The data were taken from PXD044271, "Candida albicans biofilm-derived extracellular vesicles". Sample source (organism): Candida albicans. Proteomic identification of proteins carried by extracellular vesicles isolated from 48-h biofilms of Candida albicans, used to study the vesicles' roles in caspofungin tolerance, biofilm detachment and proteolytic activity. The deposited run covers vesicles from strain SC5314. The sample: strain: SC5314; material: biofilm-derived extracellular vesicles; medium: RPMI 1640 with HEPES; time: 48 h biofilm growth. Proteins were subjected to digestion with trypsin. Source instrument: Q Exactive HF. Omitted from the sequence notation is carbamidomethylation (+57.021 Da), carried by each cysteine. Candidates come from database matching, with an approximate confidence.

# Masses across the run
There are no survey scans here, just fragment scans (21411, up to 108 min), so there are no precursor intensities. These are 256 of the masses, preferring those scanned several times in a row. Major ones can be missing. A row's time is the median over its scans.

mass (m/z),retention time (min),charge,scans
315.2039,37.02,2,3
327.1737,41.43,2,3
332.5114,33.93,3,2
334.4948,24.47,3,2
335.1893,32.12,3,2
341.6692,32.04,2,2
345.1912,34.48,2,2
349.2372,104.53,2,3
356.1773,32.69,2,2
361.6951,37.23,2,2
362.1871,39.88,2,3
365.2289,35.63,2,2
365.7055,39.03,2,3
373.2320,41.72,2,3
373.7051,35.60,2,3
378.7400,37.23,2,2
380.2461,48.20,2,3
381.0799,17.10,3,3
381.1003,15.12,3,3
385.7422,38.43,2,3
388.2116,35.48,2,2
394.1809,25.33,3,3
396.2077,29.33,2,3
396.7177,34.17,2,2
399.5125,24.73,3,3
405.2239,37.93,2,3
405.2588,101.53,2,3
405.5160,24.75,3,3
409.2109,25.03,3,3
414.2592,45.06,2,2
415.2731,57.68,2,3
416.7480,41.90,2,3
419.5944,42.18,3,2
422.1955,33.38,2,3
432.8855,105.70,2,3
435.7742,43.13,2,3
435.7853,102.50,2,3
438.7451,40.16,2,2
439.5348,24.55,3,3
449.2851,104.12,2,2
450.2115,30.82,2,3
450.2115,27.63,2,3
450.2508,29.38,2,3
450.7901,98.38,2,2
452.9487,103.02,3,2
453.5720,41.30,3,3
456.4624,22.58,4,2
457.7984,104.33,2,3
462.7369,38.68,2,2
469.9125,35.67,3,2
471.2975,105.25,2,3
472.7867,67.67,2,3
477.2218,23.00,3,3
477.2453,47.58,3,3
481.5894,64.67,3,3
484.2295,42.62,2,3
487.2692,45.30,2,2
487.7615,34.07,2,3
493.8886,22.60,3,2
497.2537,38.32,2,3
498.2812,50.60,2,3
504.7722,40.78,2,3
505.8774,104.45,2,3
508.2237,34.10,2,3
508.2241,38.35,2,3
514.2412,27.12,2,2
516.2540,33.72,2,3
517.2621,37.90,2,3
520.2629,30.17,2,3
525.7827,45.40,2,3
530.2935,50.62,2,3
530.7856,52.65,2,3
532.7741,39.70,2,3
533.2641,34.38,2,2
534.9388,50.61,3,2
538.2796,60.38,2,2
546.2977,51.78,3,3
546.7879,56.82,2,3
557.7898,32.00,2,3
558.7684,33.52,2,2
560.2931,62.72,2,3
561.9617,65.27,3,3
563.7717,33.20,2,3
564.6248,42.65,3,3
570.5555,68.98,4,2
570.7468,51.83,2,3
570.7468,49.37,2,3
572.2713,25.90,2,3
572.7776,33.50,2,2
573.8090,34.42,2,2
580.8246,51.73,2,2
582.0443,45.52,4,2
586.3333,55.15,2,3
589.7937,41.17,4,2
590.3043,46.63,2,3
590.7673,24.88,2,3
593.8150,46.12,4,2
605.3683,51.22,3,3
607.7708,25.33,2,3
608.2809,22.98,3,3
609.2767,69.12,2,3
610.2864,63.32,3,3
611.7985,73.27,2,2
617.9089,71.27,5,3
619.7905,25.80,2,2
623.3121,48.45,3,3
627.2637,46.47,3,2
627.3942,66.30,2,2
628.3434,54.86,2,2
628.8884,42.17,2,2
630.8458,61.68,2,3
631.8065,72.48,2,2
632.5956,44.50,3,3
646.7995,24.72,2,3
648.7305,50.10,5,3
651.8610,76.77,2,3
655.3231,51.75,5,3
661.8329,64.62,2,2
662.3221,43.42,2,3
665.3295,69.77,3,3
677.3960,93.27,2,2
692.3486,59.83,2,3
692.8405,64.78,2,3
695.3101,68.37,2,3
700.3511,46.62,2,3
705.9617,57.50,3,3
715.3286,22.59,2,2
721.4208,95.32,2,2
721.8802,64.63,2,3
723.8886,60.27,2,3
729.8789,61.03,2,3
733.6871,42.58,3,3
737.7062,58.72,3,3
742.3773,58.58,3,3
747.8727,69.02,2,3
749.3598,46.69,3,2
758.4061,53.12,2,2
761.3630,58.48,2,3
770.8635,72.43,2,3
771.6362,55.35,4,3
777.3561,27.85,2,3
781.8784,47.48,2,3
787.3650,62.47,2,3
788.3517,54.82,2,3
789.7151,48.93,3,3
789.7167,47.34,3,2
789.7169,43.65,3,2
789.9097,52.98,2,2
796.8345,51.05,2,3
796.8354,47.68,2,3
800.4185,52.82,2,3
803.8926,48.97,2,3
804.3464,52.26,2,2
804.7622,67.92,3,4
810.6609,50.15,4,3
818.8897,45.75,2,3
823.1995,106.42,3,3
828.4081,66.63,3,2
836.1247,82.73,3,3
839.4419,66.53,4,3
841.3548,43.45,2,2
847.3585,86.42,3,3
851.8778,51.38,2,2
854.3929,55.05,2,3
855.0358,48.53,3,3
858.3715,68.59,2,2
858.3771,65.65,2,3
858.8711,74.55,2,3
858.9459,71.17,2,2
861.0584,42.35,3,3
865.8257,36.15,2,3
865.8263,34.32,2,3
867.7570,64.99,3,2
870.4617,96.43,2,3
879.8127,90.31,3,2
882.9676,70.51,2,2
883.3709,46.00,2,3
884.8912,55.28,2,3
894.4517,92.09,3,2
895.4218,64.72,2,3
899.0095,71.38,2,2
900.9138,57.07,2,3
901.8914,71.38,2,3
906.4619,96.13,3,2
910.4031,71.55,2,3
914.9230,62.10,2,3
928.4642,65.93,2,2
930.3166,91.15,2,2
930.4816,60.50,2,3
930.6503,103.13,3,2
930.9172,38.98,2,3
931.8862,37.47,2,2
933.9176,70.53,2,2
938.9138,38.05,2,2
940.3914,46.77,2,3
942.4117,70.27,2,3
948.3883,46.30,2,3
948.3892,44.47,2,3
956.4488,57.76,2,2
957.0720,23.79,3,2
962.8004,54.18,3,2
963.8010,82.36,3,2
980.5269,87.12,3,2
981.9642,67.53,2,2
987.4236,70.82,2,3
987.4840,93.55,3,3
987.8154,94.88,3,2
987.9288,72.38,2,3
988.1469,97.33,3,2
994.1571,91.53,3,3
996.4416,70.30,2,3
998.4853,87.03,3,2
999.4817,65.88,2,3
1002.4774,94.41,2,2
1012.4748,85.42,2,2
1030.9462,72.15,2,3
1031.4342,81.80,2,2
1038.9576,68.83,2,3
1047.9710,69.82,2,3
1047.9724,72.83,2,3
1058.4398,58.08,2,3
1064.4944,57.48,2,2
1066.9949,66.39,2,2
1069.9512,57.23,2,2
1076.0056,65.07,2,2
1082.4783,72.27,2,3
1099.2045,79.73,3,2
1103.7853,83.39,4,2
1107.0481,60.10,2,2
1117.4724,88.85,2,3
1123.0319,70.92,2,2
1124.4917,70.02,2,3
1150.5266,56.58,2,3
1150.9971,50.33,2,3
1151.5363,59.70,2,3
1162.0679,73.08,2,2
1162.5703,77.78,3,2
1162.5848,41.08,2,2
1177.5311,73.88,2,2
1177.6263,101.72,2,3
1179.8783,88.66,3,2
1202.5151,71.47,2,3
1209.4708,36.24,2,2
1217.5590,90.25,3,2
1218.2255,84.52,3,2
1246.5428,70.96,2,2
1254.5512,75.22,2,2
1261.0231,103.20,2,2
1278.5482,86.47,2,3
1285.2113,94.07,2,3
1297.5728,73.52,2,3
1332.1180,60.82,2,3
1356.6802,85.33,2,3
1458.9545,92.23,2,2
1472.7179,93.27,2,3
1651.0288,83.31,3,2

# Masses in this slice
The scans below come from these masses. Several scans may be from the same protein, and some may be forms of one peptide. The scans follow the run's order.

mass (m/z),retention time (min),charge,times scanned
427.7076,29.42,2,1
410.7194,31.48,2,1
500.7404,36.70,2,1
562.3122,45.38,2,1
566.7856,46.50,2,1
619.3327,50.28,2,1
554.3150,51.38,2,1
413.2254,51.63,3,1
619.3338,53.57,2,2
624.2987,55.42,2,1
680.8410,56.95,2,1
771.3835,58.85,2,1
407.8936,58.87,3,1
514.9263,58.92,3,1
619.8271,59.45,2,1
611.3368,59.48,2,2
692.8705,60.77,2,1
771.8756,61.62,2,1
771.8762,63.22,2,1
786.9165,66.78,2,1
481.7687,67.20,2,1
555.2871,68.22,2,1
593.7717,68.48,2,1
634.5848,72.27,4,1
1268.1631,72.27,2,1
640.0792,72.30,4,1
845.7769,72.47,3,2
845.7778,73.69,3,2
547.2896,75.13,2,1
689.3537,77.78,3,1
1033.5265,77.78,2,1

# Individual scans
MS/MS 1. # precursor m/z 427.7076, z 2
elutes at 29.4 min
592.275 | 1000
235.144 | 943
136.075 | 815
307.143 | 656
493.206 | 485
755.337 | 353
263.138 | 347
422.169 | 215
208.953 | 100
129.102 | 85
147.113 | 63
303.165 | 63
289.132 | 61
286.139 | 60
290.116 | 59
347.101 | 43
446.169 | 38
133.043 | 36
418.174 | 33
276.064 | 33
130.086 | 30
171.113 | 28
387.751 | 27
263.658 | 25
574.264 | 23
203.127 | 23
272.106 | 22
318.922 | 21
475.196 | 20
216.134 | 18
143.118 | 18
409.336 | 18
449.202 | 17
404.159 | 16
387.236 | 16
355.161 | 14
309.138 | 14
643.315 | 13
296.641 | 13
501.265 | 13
Assignments:
592.275 y5
235.144 a2
136.075 immonium Y
307.143 y2
493.206 y4
755.337 y6
263.138 b2
422.169 y3
129.102 y1-H2O
147.113 y1
289.132 y2-H2O
286.139 int. VAD
290.116 y2-NH3
347.101 int. ADC
446.169 int. VADC
133.043 immonium C(cam)
276.064 int. DC
130.086 y1-NH3
171.113 int. VA
574.264 y5-H2O
475.196 y4-H2O
143.118 int. VA-CO
449.202 int. YVAD
404.159 y3-H2O
296.641 y5++
Plausible peptides:
1. VYVADCK | near certain
Protein: Secreted aspartic protease 5 (SAP5, P43094)

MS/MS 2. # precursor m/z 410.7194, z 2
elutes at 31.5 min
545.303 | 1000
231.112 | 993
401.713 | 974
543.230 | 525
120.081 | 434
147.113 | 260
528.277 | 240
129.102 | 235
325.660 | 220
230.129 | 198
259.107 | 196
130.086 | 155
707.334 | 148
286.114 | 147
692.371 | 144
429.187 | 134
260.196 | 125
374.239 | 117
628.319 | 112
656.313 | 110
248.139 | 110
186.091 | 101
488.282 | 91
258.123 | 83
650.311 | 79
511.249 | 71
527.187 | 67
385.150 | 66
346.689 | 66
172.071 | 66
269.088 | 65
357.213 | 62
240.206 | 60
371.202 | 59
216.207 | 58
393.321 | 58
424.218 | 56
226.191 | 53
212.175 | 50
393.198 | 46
Assignments:
545.303 y5
401.713 precursor-H2O++
543.230 b5-H2O
120.081 immonium F
147.113 y1
528.277 y5-NH3
129.102 y1-H2O
259.107 b2-NH3
130.086 y1-NH3
286.114 int. GNN
692.371 y6
429.187 b4-H2O
260.196 y2
374.239 y3
656.313 b6-H2O
248.139 a2
488.282 y4
258.123 b2-H2O
346.689 y6++
172.071 int. GN
357.213 y3-NH3
Plausible peptides:
1. QFGNNLK | near certain
Protein: Secreted aspartic protease 5 (SAP5, P43094)

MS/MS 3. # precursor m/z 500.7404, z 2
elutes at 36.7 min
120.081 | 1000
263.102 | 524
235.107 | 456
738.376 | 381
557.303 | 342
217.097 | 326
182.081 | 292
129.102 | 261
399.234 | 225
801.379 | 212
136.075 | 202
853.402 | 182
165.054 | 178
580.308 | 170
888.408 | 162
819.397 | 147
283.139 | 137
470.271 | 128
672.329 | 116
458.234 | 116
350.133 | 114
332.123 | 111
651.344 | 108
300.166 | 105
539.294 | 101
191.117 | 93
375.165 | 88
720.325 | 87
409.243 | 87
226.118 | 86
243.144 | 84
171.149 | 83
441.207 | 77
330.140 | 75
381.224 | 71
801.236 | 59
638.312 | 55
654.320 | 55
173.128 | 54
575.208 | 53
Assignments:
120.081 immonium F
263.102 b2
235.107 a2
738.376 y7
182.081 y1
399.234 int. GNKV
136.075 immonium Y
853.402 y8
580.308 y5
819.397 b8
350.133 b3
332.123 b3-H2O
651.344 y6
300.166 int. GNK
720.325 b7
409.243 y3
243.144 int. NK
330.140 int. SAGN
575.208 b6-NH3
Plausible peptides:
1. FDSAGNKVY | near certain
Protein: Secreted aspartic protease 5 (SAP5, P43094)

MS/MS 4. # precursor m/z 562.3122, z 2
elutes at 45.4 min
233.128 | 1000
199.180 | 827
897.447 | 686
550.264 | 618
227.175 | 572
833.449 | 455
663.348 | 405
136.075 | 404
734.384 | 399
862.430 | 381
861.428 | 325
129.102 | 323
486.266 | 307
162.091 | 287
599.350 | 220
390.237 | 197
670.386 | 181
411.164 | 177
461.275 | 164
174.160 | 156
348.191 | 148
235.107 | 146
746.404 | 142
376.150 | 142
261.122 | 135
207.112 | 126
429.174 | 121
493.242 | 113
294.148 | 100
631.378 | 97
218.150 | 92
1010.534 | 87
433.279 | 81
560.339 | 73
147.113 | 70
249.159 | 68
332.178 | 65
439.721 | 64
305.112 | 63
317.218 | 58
Assignments:
199.180 a2
897.447 y8
550.264 y5
227.175 b2
833.449 y8-CH4SO
663.348 y6
136.075 immonium Y
734.384 y7
129.102 y1-H2O
486.266 y5-CH4SO
599.350 y6-CH4SO
390.237 b3
670.386 y7-CH4SO
461.275 b4
348.191 int. LYA
235.107 int. YA
207.112 int. YA-CO
493.242 y4
294.148 y2
631.378 b6
1010.534 y9
433.279 a4
147.113 y1
332.178 y6++
Plausible peptides:
1. ILYAIGAQM[Oxidation]K | near certain
Protein: Secreted aspartic protease 5 (SAP5, P43094)

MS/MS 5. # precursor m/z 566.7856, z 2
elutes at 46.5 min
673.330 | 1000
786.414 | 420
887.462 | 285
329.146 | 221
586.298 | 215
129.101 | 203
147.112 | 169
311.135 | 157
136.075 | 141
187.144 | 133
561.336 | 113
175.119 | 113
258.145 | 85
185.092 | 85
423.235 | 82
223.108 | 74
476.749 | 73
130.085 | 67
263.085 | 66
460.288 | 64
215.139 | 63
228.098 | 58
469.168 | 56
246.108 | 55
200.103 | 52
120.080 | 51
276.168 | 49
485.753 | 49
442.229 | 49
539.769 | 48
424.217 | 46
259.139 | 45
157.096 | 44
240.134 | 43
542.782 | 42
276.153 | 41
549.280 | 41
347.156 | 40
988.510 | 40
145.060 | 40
Assignments:
673.330 y5
786.414 y6
887.462 y7
329.146 b4-H2O
586.298 y4
136.075 immonium Y
187.144 int. TI-CO
175.119 y1
423.235 y3
215.139 int. TI
228.098 b3-H2O
246.108 b3
120.080 immonium F
276.168 y2
485.753 y8-H2O++
442.229 b5-H2O
259.139 y2-NH3
347.156 b4
988.510 y8
145.060 b2
Plausible peptides:
1. SGTTISYFTR | near certain
Protein: Secreted aspartic protease 5 (SAP5, P43094)

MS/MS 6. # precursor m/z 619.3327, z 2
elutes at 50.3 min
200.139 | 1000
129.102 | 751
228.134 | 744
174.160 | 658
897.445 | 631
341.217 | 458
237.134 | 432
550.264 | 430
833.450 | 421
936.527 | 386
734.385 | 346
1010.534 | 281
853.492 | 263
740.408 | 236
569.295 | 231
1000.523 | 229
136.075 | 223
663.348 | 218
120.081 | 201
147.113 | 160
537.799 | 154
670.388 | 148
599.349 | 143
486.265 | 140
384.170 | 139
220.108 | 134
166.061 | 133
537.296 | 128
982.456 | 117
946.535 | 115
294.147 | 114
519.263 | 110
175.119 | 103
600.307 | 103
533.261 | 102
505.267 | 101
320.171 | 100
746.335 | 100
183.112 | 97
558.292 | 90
Relative to scan 4, the neutral mass is about 114.04 Da heavier. Shared peaks include that scan's y1, y2, y5, y6, y7, y8 and y9. Shifted by that mass: scan 4's b2 to 341.217 (b3 here).
Assignments:
200.139 a2
129.102 y1-H2O
228.134 b2
897.445 y8
341.217 b3
550.264 y5
833.450 y8-CH4SO
734.385 y7
1010.534 y9
136.075 immonium Y
663.348 y6
147.113 y1
670.388 b6-H2O
599.349 y6-CH4SO
486.265 y5-CH4SO
946.535 y9-CH4SO
294.147 y2
558.292 b5-NH3
Plausible peptides:
1. NILYAIGAQM[Oxidation]K | near certain
Protein: Secreted aspartic protease 5 (SAP5, P43094)

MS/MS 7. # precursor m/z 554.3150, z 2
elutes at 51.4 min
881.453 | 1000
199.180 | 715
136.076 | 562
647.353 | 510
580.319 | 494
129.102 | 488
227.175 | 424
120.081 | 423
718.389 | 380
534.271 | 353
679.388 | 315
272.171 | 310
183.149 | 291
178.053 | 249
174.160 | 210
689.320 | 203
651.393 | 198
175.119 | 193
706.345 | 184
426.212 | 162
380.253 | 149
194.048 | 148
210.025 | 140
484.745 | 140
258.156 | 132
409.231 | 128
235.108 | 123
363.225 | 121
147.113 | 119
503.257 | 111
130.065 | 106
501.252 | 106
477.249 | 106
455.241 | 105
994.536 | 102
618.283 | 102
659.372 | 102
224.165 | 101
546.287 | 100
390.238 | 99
Relative to scan 4, the neutral mass is about 15.99 Da lighter. The peaks in common include scan 4's b2, b3 and y1. Moved by the same mass: scan 4's y4 to 477.249, y5 to 534.271, y6 to 647.353, y7 to 718.389, y8 to 881.453.
Assignments:
881.453 y8
199.180 a2
136.076 immonium Y
647.353 y6
129.102 y1-H2O
227.175 b2
718.389 y7
534.271 y5
235.108 int. YA
147.113 y1
477.249 y4
994.536 y9
390.238 b3
Plausible peptides:
1. ILYAIGAQMK | near certain
Protein: Secreted aspartic protease 5 (SAP5, P43094)

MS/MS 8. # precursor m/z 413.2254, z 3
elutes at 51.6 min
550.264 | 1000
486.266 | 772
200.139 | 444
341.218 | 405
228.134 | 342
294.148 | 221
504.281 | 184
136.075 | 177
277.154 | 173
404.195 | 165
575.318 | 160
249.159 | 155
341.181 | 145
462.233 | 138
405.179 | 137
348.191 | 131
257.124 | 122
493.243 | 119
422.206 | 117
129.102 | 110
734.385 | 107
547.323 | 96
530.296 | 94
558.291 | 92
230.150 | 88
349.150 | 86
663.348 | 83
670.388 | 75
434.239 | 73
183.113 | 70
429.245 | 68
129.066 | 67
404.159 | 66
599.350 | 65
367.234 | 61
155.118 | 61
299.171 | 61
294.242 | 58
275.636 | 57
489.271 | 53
Same neutral mass as scan 6, in a different charge state. The peaks in common include that scan's b2, b3, y2, y5, y6 and y7.
Assignments:
550.264 y5
486.266 b4-H2O
200.139 a2
341.218 b3
228.134 b2
294.148 y2
504.281 b4
136.075 immonium Y
277.154 int. LY
404.195 y3-H2O
575.318 b5
249.159 int. LY-CO
405.179 y3-NH3
348.191 int. LYA
257.124 int. GAQ
493.243 y4
422.206 y3
129.102 y1-H2O
734.385 y7
547.323 a5
558.291 b5-NH3
230.150 y2-CH4SO
663.348 y6
670.388 b6-H2O
429.245 y4-CH4SO
129.066 int. GA
404.159 int. GAQM[Oxidation]
599.350 y6-CH4SO
275.636 y5++
Plausible peptides:
1. NILYAIGAQM[Oxidation]K | near certain
Protein: Secreted aspartic protease 5 (SAP5, P43094)

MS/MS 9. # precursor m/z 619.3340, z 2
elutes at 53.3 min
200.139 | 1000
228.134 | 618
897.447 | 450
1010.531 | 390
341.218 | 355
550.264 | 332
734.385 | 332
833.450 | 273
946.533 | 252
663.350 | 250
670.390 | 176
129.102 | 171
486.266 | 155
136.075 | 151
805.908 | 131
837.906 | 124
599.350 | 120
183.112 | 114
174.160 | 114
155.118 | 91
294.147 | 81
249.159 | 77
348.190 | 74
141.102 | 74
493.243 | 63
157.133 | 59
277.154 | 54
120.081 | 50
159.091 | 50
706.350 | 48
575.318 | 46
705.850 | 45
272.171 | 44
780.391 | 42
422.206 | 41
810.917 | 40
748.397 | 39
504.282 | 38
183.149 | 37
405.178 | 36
The same neutral mass as scan 8, in a different charge state, but 2 min later. Recurring here: scan 8's b4, b5, y2, y3, y4, y5, y6 and y7.
Assignments:
200.139 a2
228.134 b2
897.447 y8
1010.531 y9
341.218 b3
550.264 y5
734.385 y7
833.450 y8-CH4SO
946.533 y9-CH4SO
663.350 y6
670.390 b6-H2O
129.102 y1-H2O
486.266 b4-H2O
136.075 immonium Y
599.350 y6-CH4SO
294.147 y2
249.159 int. LY-CO
348.190 int. LYA
493.243 y4
277.154 int. LY
575.318 b5
422.206 y3
504.282 b4
405.178 y3-NH3
Plausible peptides:
1. NILYAIGAQM[Oxidation]K | near certain
Protein: Secreted aspartic protease 5 (SAP5, P43094)

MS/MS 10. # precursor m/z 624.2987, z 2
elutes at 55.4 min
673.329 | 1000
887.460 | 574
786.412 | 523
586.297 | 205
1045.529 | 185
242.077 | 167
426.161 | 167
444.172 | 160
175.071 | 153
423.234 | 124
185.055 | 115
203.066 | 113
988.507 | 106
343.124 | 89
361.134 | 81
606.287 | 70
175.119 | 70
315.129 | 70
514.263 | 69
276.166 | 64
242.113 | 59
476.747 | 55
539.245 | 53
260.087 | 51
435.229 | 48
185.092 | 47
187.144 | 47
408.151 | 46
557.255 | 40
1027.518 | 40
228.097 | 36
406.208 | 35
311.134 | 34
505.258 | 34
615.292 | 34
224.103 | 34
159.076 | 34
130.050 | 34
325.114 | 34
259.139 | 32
Against scan 5, the neutral mass is about 115.03 Da heavier. Recurring here: scan 5's y1, y2, y3, y4, y5, y6, y7 and y8. Moved by the same mass: scan 5's b2 to 260.087 (b3 here), b3 to 361.134 (b4 here).
Assignments:
673.329 y5
887.460 y7
786.412 y6
586.297 y4
1045.529 y9
242.077 b3-H2O
444.172 b5-H2O
175.071 a2
423.234 y3
185.055 b2-H2O
203.066 b2
988.507 y8
343.124 b4-H2O
361.134 b4
175.119 y1
514.263 y9-H2O++
276.166 y2
260.087 b3
435.229 y7-H2O++
557.255 b6-H2O
1027.518 y9-H2O
406.208 y3-NH3
615.292 precursor-H2O++
159.076 int. GT
259.139 y2-NH3
Plausible peptides:
1. DSGTTISYFTR | near certain
Protein: Secreted aspartic protease 5 (SAP5, P43094)

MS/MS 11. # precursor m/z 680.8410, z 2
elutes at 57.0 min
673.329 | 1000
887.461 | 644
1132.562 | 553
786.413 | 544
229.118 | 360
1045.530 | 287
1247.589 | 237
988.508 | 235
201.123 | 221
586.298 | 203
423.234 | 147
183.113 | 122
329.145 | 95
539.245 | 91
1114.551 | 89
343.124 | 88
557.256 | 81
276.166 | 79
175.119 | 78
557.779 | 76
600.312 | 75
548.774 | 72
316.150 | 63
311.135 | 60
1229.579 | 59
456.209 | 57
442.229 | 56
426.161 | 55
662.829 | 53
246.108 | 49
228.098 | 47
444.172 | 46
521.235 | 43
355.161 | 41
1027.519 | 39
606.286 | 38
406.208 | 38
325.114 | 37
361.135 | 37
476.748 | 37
Relative to scan 10, the neutral mass is about 113.08 Da heavier. Recurring here: scan 10's y2, y3, y4, y5, y6, y7, y8 and y9. Shifted by that mass: scan 10's b2 to 316.150 (b3 here).
Assignments:
673.329 y5
887.461 y7
1132.562 y10
786.413 y6
229.118 b2
1045.530 y9
1247.589 y11
988.508 y8
201.123 a2
586.298 y4
423.234 y3
1114.551 y10-H2O
557.256 b6-H2O
276.166 y2
175.119 y1
557.779 y10-H2O++
316.150 b3
1229.579 y11-H2O
456.209 b5-H2O
246.108 int. SGT
228.098 int. SGT-H2O
355.161 b4-H2O
1027.519 y9-H2O
406.208 y3-NH3
361.135 int. DSGT
Plausible peptides:
1. LDSGTTISYFTR | near certain
Protein: Secreted aspartic protease 5 (SAP5, P43094)

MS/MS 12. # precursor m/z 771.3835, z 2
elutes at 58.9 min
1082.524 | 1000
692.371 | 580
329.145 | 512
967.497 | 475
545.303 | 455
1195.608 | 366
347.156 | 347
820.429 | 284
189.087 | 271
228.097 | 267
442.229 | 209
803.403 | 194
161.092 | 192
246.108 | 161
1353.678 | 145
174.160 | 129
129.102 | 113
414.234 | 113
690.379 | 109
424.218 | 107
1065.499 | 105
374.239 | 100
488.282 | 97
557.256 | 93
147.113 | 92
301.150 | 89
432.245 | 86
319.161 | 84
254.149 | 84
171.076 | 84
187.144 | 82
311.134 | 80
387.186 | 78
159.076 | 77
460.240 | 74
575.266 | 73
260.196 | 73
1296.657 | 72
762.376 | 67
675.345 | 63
Against scan 2, this peptide measures about 721.33 Da heavier. The peaks in common include scan 2's y1, y2, y3, y4, y5 and y6.
Assignments:
1082.524 y9
692.371 y6
329.145 b4-H2O
967.497 y8
545.303 y5
1195.608 y10
347.156 b4
820.429 y7
189.087 b2
228.097 b3-H2O
442.229 b5-H2O
803.403 y7-NH3
161.092 a2
246.108 b3
1353.678 y12
129.102 y1-H2O
1065.499 y9-NH3
374.239 y3
488.282 y4
557.256 b6-H2O
147.113 y1
432.245 a5
319.161 a4
171.076 b2-H2O
387.186 int. GTID
159.076 int. GT
460.240 b5
575.266 b6
260.196 y2
1296.657 y11
762.376 precursor-H2O++
675.345 y6-NH3
Plausible peptides:
1. TSGTIDFQFGNNLK | near certain
Protein: Secreted aspartic protease 5 (SAP5, P43094)

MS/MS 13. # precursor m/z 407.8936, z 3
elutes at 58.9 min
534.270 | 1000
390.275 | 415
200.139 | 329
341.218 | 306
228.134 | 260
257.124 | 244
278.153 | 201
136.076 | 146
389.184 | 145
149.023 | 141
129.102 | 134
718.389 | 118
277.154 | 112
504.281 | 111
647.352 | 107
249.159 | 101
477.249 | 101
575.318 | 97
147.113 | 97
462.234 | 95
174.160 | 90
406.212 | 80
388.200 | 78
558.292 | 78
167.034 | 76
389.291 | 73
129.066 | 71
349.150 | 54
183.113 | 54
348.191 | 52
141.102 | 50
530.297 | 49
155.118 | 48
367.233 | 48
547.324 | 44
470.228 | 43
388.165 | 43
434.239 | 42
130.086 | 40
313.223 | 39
Against scan 6, this peptide measures about 15.99 Da lighter. Recurring here: scan 6's b2, b3 and y1. Shifted by that mass: scan 6's y2 to 278.153, y5 to 534.270, y6 to 647.352, y7 to 718.389.
Assignments:
534.270 y5
200.139 a2
341.218 b3
228.134 b2
257.124 int. GAQ
278.153 y2
136.076 immonium Y
389.184 y3-NH3
129.102 y1-H2O
718.389 y7
277.154 int. LY
504.281 b4
647.352 y6
249.159 int. LY-CO
477.249 y4
575.318 b5
147.113 y1
406.212 y3
388.200 y3-H2O
558.292 b5-NH3
129.066 int. GA
348.191 int. LYA
547.324 a5
388.165 int. GAQM
130.086 y1-NH3
313.223 a3
Plausible peptides:
1. NILYAIGAQMK | near certain
Protein: Secreted aspartic protease 5 (SAP5, P43094)

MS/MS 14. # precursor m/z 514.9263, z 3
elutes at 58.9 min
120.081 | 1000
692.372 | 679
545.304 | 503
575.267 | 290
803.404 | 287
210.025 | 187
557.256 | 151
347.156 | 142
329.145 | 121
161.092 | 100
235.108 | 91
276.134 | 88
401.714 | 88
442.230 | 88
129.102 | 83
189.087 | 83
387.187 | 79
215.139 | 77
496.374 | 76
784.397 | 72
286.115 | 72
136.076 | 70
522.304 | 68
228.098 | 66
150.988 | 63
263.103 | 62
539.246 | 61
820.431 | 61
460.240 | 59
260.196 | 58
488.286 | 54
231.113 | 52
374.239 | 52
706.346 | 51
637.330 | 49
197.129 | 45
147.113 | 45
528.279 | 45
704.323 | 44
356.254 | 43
Assignments:
120.081 immonium F
692.372 y6
545.304 y5
575.267 b6
803.404 y7-NH3
557.256 b6-H2O
347.156 b4
329.145 b4-H2O
161.092 a2
235.108 int. DF-CO
276.134 int. FQ
442.230 b5-H2O
129.102 y1-H2O
189.087 b2
387.187 int. GTID
215.139 int. TI
286.115 int. GNN
228.098 b3-H2O
263.103 int. DF
820.431 y7
460.240 b5
260.196 y2
488.286 y4
374.239 y3
197.129 int. TI-H2O
147.113 y1
528.279 y5-NH3
704.323 b7-H2O
Plausible peptides:
1. TSGTIDFQFGNNLK with an M+1 precursor | near certain
Protein: Secreted aspartic protease 5 (SAP5, P43094)

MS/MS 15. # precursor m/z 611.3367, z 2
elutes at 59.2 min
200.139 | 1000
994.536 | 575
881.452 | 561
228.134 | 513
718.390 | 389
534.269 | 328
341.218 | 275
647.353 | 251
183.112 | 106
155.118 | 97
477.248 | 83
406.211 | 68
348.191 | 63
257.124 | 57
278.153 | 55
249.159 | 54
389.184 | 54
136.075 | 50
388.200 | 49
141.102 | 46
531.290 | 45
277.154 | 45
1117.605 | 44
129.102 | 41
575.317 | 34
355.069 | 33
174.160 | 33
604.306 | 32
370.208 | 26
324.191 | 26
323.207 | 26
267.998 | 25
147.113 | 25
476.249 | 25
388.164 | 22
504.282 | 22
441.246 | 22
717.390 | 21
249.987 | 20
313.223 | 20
The same neutral mass as scan 13, in a different charge state and at about the same time. Recurring here: that scan's b5, y1, y2, y3, y4, y5, y6 and y7.
Assignments:
200.139 a2
994.536 y9
881.452 y8
228.134 b2
718.390 y7
534.269 y5
341.218 b3
647.353 y6
477.248 y4
406.211 y3
348.191 int. LYA
257.124 int. GAQ
278.153 y2
249.159 int. LY-CO
389.184 y3-NH3
136.075 immonium Y
388.200 y3-H2O
277.154 int. LY
129.102 y1-H2O
575.317 b5
370.208 int. IGAQ
324.191 b3-NH3
323.207 b3-H2O
147.113 y1
388.164 int. GAQM
504.282 b4
313.223 a3
Plausible peptides:
1. NILYAIGAQMK | near certain
Protein: Secreted aspartic protease 5 (SAP5, P43094)

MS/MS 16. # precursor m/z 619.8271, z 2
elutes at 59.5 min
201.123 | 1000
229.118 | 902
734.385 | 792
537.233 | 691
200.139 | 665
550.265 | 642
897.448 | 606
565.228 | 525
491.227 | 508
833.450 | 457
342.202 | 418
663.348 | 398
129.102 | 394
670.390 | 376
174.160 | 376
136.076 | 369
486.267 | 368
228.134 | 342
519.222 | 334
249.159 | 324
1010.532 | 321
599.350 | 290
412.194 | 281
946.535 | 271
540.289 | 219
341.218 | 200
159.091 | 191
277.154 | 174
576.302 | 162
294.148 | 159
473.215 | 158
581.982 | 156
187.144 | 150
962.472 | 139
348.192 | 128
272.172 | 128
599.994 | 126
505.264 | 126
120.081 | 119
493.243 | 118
Relative to scan 8, the neutral mass is about 0.99 Da heavier. Recurring here: that scan's y2, y4, y5, y6 and y7. Shifted by that mass: scan 8's b2 to 229.118, b3 to 342.202, b4 to 505.264, b5 to 576.302.
Assignments:
201.123 a2
229.118 b2
734.385 y7
550.265 y5
897.448 y8
833.450 y8-CH4SO
342.202 b3
663.348 y6
129.102 y1-H2O
670.390 y7-CH4SO
136.076 immonium Y
486.267 y5-CH4SO
249.159 int. LY-CO
1010.532 y9
599.350 y6-CH4SO
946.535 y9-CH4SO
277.154 int. LY
576.302 b5
294.148 y2
348.192 int. LYA
505.264 b4
493.243 y4
Plausible peptides:
1. N[Deamidated]ILYAIGAQM[Oxidation]K | near certain
Protein: Secreted aspartic protease 5 (SAP5, P43094)

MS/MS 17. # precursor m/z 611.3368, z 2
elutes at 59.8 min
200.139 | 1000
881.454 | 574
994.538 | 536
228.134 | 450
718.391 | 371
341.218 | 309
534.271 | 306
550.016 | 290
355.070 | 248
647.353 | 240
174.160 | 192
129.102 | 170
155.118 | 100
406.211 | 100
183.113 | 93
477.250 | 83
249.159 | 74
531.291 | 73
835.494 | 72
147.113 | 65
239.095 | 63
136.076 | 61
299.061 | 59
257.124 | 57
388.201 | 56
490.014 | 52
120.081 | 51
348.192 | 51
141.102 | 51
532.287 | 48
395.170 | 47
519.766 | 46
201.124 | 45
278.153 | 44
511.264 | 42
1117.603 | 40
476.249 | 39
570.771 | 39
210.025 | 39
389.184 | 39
Same neutral mass as scan 13, in a different charge state. Shared peaks include that scan's b3, y1, y2, y3, y4, y5, y6 and y7.
Assignments:
200.139 a2
881.454 y8
994.538 y9
228.134 b2
718.391 y7
341.218 b3
534.271 y5
647.353 y6
129.102 y1-H2O
406.211 y3
477.250 y4
147.113 y1
136.076 immonium Y
257.124 int. GAQ
388.201 y3-H2O
348.192 int. LYA
278.153 y2
389.184 y3-NH3
Plausible peptides:
1. NILYAIGAQMK | near certain
Protein: Secreted aspartic protease 5 (SAP5, P43094)

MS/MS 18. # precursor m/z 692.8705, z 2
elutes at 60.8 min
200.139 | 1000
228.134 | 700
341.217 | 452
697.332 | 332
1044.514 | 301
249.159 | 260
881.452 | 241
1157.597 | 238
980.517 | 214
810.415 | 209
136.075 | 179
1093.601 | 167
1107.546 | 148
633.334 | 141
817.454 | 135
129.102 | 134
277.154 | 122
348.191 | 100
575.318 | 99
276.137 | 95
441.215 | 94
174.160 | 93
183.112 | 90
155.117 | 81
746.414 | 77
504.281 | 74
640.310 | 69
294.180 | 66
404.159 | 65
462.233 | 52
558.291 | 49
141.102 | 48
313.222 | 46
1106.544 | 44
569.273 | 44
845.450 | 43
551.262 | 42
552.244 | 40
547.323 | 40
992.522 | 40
Relative to scan 8, this peptide measures about 147.07 Da heavier. The peaks in common include scan 8's b2, b3, b4 and b5. Shifted by that mass: scan 8's y2 to 441.215 (y3 here), y3 to 569.273 (y4 here), y4 to 640.310 (y5 here), y5 to 697.332 (y6 here), y6 to 810.415 (y7 here).
Assignments:
200.139 a2
228.134 b2
341.217 b3
697.332 y6
1044.514 y9
881.452 y8
1157.597 y10
980.517 y9-CH4SO
810.415 y7
136.075 immonium Y
1093.601 y10-CH4SO
633.334 y6-CH4SO
817.454 y8-CH4SO
277.154 y2-NH3
348.191 int. LYA
575.318 b5
276.137 int. M[Oxidation]K
441.215 y3
746.414 y7-CH4SO
504.281 b4
640.310 y5
294.180 y2
404.159 int. GAQM[Oxidation]
558.291 b5-NH3
313.222 a3
569.273 y4
551.262 y4-H2O
552.244 y4-NH3
547.323 a5
Plausible peptides:
1. NILYAIGAQM[Oxidation]KF | near certain
Protein: Secreted aspartic protease 5 (SAP5, P43094)

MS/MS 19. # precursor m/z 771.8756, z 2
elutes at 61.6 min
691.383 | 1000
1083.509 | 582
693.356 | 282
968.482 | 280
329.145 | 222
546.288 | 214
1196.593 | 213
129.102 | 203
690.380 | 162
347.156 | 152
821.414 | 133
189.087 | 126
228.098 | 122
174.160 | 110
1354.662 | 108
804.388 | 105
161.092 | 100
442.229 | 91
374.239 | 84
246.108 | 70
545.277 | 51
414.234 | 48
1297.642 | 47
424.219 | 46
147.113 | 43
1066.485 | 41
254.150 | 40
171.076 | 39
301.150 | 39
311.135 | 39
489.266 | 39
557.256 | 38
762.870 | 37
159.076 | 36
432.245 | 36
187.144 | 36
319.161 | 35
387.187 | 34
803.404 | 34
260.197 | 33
Compared with scan 12, this peptide measures about 0.98 Da heavier. Shared peaks include that scan's b2, b3, b4, y1, y2 and y3. Moved by the same mass: that scan's y4 to 489.266, y5 to 546.288, y6 to 693.356, y7 to 821.414, y8 to 968.482.
Assignments:
1083.509 y9
693.356 y6
968.482 y8
329.145 b4-H2O
546.288 y5
1196.593 y10
129.102 y1-H2O
347.156 b4
821.414 y7
189.087 b2
228.098 b3-H2O
1354.662 y12
804.388 y7-NH3
161.092 a2
442.229 b5-H2O
374.239 y3
246.108 b3
1297.642 y11
147.113 y1
1066.485 y9-NH3
171.076 b2-H2O
489.266 y4
557.256 b6-H2O
762.870 precursor-H2O++
159.076 int. GT
319.161 a4
387.187 int. GTID
260.197 y2
Plausible peptides:
1. TSGTIDFQFGN[Deamidated]NLK | very likely
Protein: Secreted aspartic protease 5 (SAP5, P43094)

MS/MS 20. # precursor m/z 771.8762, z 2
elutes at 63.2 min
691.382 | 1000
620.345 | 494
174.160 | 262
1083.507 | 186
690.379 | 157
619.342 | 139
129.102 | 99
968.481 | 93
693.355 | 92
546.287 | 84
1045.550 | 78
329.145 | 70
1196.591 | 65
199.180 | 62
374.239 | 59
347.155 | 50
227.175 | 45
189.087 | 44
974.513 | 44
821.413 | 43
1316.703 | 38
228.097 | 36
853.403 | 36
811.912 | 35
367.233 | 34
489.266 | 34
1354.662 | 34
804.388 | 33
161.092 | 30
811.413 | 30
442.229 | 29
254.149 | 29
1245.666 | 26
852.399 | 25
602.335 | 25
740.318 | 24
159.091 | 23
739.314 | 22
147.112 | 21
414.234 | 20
Same precursor as scan 19, but 2 min later. Shared peaks include scan 19's y4, y5, y6, y7, y8, y9, y10 and y12.
Assignments:
1083.507 y9
129.102 y1-H2O
968.481 y8
693.355 y6
546.287 y5
329.145 b4-H2O
1196.591 y10
374.239 y3
347.155 b4
189.087 b2
821.413 y7
228.097 b3-H2O
489.266 y4
1354.662 y12
804.388 y7-NH3
161.092 a2
442.229 b5-H2O
147.112 y1
Plausible peptides:
1. TSGTIDFQFGN[Deamidated]NLK | near certain
Protein: Secreted aspartic protease 5 (SAP5, P43094)

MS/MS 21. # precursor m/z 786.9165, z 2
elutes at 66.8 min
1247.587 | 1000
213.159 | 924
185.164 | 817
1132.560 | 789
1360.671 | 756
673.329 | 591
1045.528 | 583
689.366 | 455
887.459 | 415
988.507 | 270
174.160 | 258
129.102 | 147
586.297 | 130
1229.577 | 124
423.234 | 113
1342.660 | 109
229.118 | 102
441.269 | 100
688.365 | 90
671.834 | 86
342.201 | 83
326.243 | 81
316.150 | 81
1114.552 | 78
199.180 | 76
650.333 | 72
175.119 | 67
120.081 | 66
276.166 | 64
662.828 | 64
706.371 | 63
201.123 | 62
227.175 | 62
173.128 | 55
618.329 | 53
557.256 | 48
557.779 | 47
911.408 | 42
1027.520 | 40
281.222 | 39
Against scan 11, the neutral mass is about 212.15 Da heavier. The peaks in common include scan 11's y3, y4, y5, y7, y8, y9, y10 and y11. Moved by the same mass: that scan's b2 to 441.269 (b4 here).
Assignments:
1247.587 y11
213.159 b2
185.164 a2
1132.560 y10
1360.671 y12
673.329 y5
1045.528 y9
887.459 y7
988.507 y8
586.297 y4
1229.577 y11-H2O
423.234 y3
1342.660 y12-H2O
229.118 int. LD
441.269 b4
671.834 y12-H2O++
342.201 int. LLD
326.243 b3
316.150 int. LDS
1114.552 y10-H2O
199.180 int. LL-CO
175.119 y1
120.081 immonium F
276.166 y2
201.123 int. IS
227.175 int. LL
173.128 int. IS-CO
557.779 y10-H2O++
1027.520 y9-H2O
Plausible peptides:
1. VLLDSGTTISYFTR | near certain
Protein: Secreted aspartic protease 5 (SAP5, P43094)

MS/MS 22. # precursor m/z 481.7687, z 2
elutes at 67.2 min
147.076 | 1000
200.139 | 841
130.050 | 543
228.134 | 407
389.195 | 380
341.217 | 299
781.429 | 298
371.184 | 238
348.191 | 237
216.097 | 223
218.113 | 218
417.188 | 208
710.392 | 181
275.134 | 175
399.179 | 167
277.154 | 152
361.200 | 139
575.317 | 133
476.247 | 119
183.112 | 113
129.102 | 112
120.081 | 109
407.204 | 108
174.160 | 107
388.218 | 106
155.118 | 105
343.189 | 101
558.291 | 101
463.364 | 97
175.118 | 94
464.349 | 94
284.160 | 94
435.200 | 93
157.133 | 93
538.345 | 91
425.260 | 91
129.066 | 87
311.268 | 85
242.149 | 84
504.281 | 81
Against scan 15, the neutral mass is about 259.14 Da lighter. Recurring here: that scan's b2, b3, b4 and b5. Moved by the same mass: that scan's y3 to 147.076 (y1 here), y4 to 218.113 (y2 here), y5 to 275.134 (y3 here), y6 to 388.218 (y4 here).
Assignments:
147.076 y1
200.139 a2
130.050 y1-NH3
228.134 b2
341.217 b3
348.191 int. LYA
218.113 y2
275.134 y3
277.154 int. LY
575.317 b5
388.218 y4
558.291 b5-NH3
129.066 y1-H2O
242.149 int. AIG
504.281 b4
Plausible peptides:
1. NILYAIGAQ | near certain
Protein: Secreted aspartic protease 5 (SAP5, P43094)

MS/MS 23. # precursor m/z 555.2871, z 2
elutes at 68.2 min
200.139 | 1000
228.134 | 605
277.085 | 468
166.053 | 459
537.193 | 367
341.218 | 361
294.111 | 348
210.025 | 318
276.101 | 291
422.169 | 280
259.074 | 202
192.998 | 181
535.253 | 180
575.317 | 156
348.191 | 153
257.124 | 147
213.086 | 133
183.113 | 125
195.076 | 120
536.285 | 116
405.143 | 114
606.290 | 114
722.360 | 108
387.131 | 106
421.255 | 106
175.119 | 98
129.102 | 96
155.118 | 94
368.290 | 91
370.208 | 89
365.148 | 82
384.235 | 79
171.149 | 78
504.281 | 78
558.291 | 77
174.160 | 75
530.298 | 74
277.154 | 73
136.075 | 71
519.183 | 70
Against scan 6, this peptide measures about 128.09 Da lighter. Recurring here: that scan's b2 and b3. Moved by the same mass: scan 6's y2 to 166.053 (y1 here), y5 to 422.169 (y4 here), y6 to 535.253 (y5 here), y7 to 606.290 (y6 here).
Assignments:
200.139 a2
228.134 b2
277.085 y2-NH3
166.053 y1
341.218 b3
294.111 y2
276.101 y2-H2O
422.169 y4
535.253 y5
575.317 b5
348.191 int. LYA
257.124 int. GAQ
405.143 y4-NH3
606.290 y6
370.208 int. IGAQ
365.148 y3
504.281 b4
558.291 b5-NH3
277.154 int. LY
136.075 immonium Y
Plausible peptides:
1. NILYAIGAQM[Oxidation] | near certain
Protein: Secreted aspartic protease 5 (SAP5, P43094)

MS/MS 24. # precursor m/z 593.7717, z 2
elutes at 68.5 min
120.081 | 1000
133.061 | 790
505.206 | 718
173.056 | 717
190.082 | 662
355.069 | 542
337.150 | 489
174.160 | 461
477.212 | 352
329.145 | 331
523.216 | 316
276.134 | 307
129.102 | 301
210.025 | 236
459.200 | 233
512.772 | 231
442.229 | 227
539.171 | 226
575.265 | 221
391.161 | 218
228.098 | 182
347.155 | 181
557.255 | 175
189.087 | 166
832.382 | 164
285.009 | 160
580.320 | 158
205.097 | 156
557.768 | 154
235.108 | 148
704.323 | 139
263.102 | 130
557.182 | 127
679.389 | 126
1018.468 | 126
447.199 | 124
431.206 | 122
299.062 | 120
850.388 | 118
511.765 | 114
Relative to scan 12, the neutral mass is about 355.22 Da lighter. The peaks in common include scan 12's b2, b4 and b6. Shifted by that mass: scan 12's y4 to 133.061 (y1 here), y5 to 190.082 (y2 here), y6 to 337.150 (y3 here).
Assignments:
120.081 immonium F
133.061 y1
173.056 y2-NH3
190.082 y2
337.150 y3
329.145 b4-H2O
276.134 int. FQ
442.229 b5-H2O
575.265 b6
391.161 int. DFQ
228.098 b3-H2O
347.155 b4
557.255 b6-H2O
189.087 b2
832.382 b8-H2O
205.097 int. FG
235.108 int. DF-CO
704.323 b7-H2O
263.102 int. DF
447.199 y4-H2O
850.388 b8
Plausible peptides:
1. TSGTIDFQFGN | near certain
Protein: Secreted aspartic protease 5 (SAP5, P43094)

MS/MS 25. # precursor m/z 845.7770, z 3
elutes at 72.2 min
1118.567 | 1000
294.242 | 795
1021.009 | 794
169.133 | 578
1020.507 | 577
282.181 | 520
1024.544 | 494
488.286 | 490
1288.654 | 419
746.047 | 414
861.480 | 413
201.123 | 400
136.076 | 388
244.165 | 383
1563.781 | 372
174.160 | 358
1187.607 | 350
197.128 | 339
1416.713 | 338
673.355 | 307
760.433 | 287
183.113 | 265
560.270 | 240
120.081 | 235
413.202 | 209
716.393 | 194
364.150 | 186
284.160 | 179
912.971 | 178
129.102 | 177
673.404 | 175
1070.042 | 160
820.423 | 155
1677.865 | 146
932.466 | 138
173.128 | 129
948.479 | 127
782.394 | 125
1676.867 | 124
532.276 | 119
Assignments:
1118.567 y19++
1021.009 y17++ 13C
169.133 int. VP-CO
1020.507 y17++
282.181 b3-H2O
1024.544 y9
488.286 y4
1288.654 y11
746.047 y19+++
861.480 y8
201.123 b2
136.076 immonium Y
244.165 y2
1563.781 y13
1187.607 y10
197.128 int. VP
1416.713 y12
673.355 int. PVSEFL
760.433 y7
183.113 b2-H2O
560.270 int. PVSEF
120.081 immonium F
413.202 int. PVSE
364.150 int. SEF
284.160 int. SVP
129.102 y1-H2O
673.404 y6
1070.042 y18++
1677.865 y14 13C
173.128 a2
782.394 y13++
1676.867 y14
Plausible peptides:
1. ISVPVSEFLFQTYYTSGKPFPK | near certain
Protein: Secreted aspartic protease 5 (SAP5, P43094)

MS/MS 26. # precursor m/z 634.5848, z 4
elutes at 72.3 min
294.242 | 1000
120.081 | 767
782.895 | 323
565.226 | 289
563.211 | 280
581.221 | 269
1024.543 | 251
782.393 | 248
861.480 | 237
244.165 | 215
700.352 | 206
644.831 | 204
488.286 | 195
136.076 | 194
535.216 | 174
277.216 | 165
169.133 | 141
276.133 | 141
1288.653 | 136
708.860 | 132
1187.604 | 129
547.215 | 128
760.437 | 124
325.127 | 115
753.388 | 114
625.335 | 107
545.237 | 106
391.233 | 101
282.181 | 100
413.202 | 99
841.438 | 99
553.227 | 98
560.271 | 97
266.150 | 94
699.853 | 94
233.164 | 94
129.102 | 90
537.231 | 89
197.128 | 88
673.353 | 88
Same neutral mass as scan 25, in a different charge state and at about the same time. Shared peaks include that scan's y2, y4, y7, y8, y9, y10, y11 and y13++.
Assignments:
120.081 immonium F
782.895 y13++ 13C
1024.543 y9
782.393 y13++
861.480 y8
244.165 y2
700.352 y12-NH3++
644.831 y11++
488.286 y4
136.076 immonium Y
169.133 int. VP-CO
276.133 int. FQ
1288.653 y11
708.860 y12++
1187.604 y10
760.437 y7
391.233 y3
282.181 b3-H2O
413.202 int. PVSE
841.438 b8-H2O
560.271 int. PVSEF
699.853 y12-H2O++
129.102 y1-H2O
197.128 int. VP
673.353 int. PVSEFL
Plausible peptides:
1. ISVPVSEFLFQTYYTSGKPFPK | very likely
Protein: Secreted aspartic protease 5 (SAP5, P43094)

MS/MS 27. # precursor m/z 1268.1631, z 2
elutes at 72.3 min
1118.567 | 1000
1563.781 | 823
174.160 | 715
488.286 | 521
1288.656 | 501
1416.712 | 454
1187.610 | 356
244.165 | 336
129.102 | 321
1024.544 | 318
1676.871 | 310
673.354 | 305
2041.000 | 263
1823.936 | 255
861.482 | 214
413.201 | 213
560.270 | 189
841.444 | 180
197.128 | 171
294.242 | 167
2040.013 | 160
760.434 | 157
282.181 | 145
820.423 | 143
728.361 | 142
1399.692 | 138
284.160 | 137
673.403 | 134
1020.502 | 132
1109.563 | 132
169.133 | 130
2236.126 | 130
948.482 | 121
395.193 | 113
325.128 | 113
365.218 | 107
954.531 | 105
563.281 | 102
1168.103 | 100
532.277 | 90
Same neutral mass as scan 26, in a different charge state and at about the same time. Recurring here: scan 26's y2, y4, y7, y8, y9, y10 and y11.
Assignments:
1118.567 y19++
1563.781 y13
488.286 y4
1288.656 y11
1416.712 y12
1187.610 y10
244.165 y2
129.102 y1-H2O
1024.544 y9
1676.871 y14
673.354 int. PVSEFL
2041.000 y17 13C
1823.936 y15
861.482 y8
413.201 int. PVSE
560.270 int. PVSEF
841.444 b8-H2O
197.128 int. VP
2040.013 y17
760.434 y7
282.181 b3-H2O
1399.692 y12-NH3
284.160 int. SVP
673.403 y6
1020.502 y17++
1109.563 y19-H2O++
169.133 int. VP-CO
2236.126 y19
954.531 b9-H2O
1168.103 y20++
Plausible peptides:
1. ISVPVSEFLFQTYYTSGKPFPK | near certain
Protein: Secreted aspartic protease 5 (SAP5, P43094)

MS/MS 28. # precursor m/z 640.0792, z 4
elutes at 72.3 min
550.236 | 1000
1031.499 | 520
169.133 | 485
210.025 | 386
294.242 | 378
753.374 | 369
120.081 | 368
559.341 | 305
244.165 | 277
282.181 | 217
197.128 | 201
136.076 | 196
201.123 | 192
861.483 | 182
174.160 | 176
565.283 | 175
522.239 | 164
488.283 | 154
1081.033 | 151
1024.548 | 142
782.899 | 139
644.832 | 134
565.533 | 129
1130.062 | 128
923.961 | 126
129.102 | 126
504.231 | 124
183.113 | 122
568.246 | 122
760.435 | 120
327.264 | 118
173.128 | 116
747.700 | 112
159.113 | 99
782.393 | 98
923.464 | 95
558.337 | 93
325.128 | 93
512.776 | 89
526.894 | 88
Compared with scan 27, this peptide measures about 21.98 Da heavier. Recurring here: scan 27's y2, y4, y7, y8 and y9. Moved by the same mass, divided by the ion's charge: that scan's y17++ to 1031.499.
Assignments:
1031.499 y17++
169.133 int. VP-CO
753.374 y19+++
120.081 immonium F
244.165 y2
282.181 b3-H2O
197.128 int. VP
136.076 immonium Y
201.123 b2
861.483 y8
565.283 y19++++
488.283 y4
1081.033 y18++
1024.548 y9
782.899 y13++ 13C
644.832 y11++
565.533 y19++++ 13C
129.102 y1-H2O
183.113 b2-H2O
760.435 y7
173.128 a2
782.393 y13++
512.776 y9++
Plausible peptides:
1. ISVPVSEFLFQTYYTSGKPFPK and a sodium ion in place of a proton (+21.982 Da), position not fixed by the fragments | very likely
Protein: Secreted aspartic protease 5 (SAP5, P43094)

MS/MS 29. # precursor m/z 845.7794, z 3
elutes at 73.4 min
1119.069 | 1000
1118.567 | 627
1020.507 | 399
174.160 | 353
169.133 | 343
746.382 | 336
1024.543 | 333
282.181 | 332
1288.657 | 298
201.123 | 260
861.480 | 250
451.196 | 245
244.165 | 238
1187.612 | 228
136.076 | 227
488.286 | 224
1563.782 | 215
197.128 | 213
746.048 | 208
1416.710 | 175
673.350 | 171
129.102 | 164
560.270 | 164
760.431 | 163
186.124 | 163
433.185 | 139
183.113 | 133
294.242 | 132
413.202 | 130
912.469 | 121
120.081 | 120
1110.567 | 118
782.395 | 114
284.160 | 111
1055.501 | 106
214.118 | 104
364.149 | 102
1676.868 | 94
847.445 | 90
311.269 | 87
Same neutral mass as scan 27, at another charge. The peaks in common include that scan's y9, y10, y11, y12, y13, y14, y17++ and y19++.
Assignments:
1119.069 y19++ 13C
1118.567 y19++
1020.507 y17++
169.133 int. VP-CO
746.382 y19+++ 13C
1024.543 y9
282.181 b3-H2O
1288.657 y11
201.123 b2
861.480 y8
244.165 y2
1187.612 y10
136.076 immonium Y
488.286 y4
1563.782 y13
197.128 int. VP
746.048 y19+++
1416.710 y12
673.350 int. PVSEFL
129.102 y1-H2O
560.270 int. PVSEF
760.431 y7
186.124 int. GK
183.113 b2-H2O
413.202 int. PVSE
912.469 y15++
120.081 immonium F
782.395 y13++
284.160 int. SVP
364.149 int. SEF
1676.868 y14
Plausible peptides:
1. ISVPVSEFLFQTYYTSGKPFPK | near certain
Protein: Secreted aspartic protease 5 (SAP5, P43094)

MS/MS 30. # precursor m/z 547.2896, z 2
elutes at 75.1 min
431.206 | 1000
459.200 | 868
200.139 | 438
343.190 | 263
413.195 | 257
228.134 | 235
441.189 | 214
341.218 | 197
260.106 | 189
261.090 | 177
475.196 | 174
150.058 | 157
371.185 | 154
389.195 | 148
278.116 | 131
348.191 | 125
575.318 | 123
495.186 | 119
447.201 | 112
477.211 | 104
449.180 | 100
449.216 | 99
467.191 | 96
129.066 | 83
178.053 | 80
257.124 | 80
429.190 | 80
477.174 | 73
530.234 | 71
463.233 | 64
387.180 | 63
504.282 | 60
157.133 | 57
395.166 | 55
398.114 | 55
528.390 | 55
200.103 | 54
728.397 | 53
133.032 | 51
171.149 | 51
Relative to scan 23, this peptide measures about 16.00 Da lighter. Shared peaks include scan 23's b2, b3, b4 and b5. Shifted by that mass: that scan's y1 to 150.058, y2 to 278.116.
Assignments:
200.139 a2
228.134 b2
341.218 b3
260.106 y2-H2O
261.090 y2-NH3
150.058 y1
278.116 y2
348.191 int. LYA
575.318 b5
257.124 int. GAQ
504.282 b4
728.397 b7-NH3
Plausible peptides:
1. NILYAIGAQM | near certain
Protein: Secreted aspartic protease 5 (SAP5, P43094)

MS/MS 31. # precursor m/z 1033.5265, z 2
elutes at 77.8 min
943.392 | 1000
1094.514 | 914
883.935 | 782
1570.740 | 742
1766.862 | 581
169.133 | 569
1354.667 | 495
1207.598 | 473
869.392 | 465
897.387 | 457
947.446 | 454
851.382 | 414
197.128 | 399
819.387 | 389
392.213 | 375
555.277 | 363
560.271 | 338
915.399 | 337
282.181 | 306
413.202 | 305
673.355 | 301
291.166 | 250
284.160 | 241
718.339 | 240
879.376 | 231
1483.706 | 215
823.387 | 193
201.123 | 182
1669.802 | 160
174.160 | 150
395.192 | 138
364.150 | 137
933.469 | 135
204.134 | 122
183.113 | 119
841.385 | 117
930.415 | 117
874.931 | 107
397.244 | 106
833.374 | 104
Compared with scan 25, the neutral mass is about 469.27 Da lighter. Recurring here: scan 25's b2. Moved by the same mass: scan 25's y6 to 204.134 (y2 here), y7 to 291.166 (y3 here), y8 to 392.213 (y4 here), y9 to 555.277 (y5 here), y10 to 718.339 (y6 here).
Assignments:
1094.514 y9
883.935 y15++
1570.740 y13
1766.862 y15
169.133 int. VP-CO
1354.667 y11
1207.598 y10
947.446 y8
197.128 int. VP
819.387 y7
392.213 y4
555.277 y5
560.271 int. PVSEF
282.181 b3-H2O
413.202 int. PVSE
673.355 int. PVSEFL
291.166 y3
284.160 int. SVP
718.339 y6
1483.706 y12
201.123 b2
1669.802 y14
364.150 int. SEF
933.469 y16++
204.134 y2
183.113 b2-H2O
930.415 y8-NH3
874.931 y15-H2O++
397.244 b4
Plausible peptides:
1. ISVPVSEFLFQTYYTSGK | near certain
Protein: Secreted aspartic protease 5 (SAP5, P43094)

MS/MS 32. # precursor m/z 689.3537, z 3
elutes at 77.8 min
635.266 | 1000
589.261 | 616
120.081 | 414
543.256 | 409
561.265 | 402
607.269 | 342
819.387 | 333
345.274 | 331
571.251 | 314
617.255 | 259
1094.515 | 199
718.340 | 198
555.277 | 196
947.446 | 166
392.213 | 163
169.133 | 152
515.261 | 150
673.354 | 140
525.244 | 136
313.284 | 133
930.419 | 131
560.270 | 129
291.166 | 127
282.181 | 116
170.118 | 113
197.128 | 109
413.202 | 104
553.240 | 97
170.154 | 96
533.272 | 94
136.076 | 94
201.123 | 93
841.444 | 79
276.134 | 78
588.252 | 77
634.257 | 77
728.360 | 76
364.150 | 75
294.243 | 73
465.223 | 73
Same neutral mass as scan 31, in a different charge state and at about the same time. Shared peaks include scan 31's b2, y3, y4, y5, y6, y7, y8 and y9.
Assignments:
120.081 immonium F
819.387 y7
1094.515 y9
718.340 y6
555.277 y5
947.446 y8
392.213 y4
673.354 int. PVSEFL
930.419 y8-NH3
560.270 int. PVSEF
291.166 y3
282.181 b3-H2O
413.202 int. PVSE
136.076 immonium Y
201.123 b2
841.444 b8-H2O
364.150 int. SEF
465.223 y8-H2O++
Plausible peptides:
1. ISVPVSEFLFQTYYTSGK | very likely
Protein: Secreted aspartic protease 5 (SAP5, P43094)

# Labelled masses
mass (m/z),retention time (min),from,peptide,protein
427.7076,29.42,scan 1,VYVADCK,SAP5
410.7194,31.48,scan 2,QFGNNLK,SAP5
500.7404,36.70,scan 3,FDSAGNKVY,SAP5
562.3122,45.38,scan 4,ILYAIGAQM[Oxidation]K,SAP5
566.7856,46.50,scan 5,SGTTISYFTR,SAP5
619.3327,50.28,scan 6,NILYAIGAQM[Oxidation]K,SAP5
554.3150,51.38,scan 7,ILYAIGAQMK,SAP5
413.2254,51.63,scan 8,NILYAIGAQM[Oxidation]K,SAP5
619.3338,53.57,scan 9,NILYAIGAQM[Oxidation]K,SAP5
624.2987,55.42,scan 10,DSGTTISYFTR,SAP5
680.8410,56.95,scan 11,LDSGTTISYFTR,SAP5
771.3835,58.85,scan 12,TSGTIDFQFGNNLK,SAP5
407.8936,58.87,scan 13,NILYAIGAQMK,SAP5
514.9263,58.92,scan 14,TSGTIDFQFGNNLK with an M+1 precursor,SAP5
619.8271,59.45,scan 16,N[Deamidated]ILYAIGAQM[Oxidation]K,SAP5
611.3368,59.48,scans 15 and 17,NILYAIGAQMK,SAP5
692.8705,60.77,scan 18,NILYAIGAQM[Oxidation]KF,SAP5
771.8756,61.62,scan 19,TSGTIDFQFGN[Deamidated]NLK,SAP5
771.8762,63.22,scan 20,TSGTIDFQFGN[Deamidated]NLK,SAP5
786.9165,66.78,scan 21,VLLDSGTTISYFTR,SAP5
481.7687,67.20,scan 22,NILYAIGAQ,SAP5
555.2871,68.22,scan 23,NILYAIGAQM[Oxidation],SAP5
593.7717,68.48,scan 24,TSGTIDFQFGN,SAP5
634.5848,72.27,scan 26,ISVPVSEFLFQTYYTSGKPFPK,SAP5
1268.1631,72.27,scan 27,ISVPVSEFLFQTYYTSGKPFPK,SAP5
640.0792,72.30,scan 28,"ISVPVSEFLFQTYYTSGKPFPK plus a sodium ion in place of a proton (+21.982 Da), site not determined",SAP5
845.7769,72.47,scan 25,ISVPVSEFLFQTYYTSGKPFPK,SAP5
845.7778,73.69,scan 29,ISVPVSEFLFQTYYTSGKPFPK,SAP5
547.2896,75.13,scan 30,NILYAIGAQM,SAP5
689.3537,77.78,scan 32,ISVPVSEFLFQTYYTSGK,SAP5
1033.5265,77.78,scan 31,ISVPVSEFLFQTYYTSGK,SAP5

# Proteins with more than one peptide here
- Scans 1, 2, 3, 4, 5, 6, 7, 8, 9, 10, 11, 12, 13, 14, 15, 16, 17, 18, 19, 20, 21, 22, 23, 24, 25, 26, 27, 28, 29, 30, 31 and 32: 16 peptides of Secreted aspartic protease 5 (SAP5, P43094). These scans cover residues 291-304 and 309-369 of its 418 residues.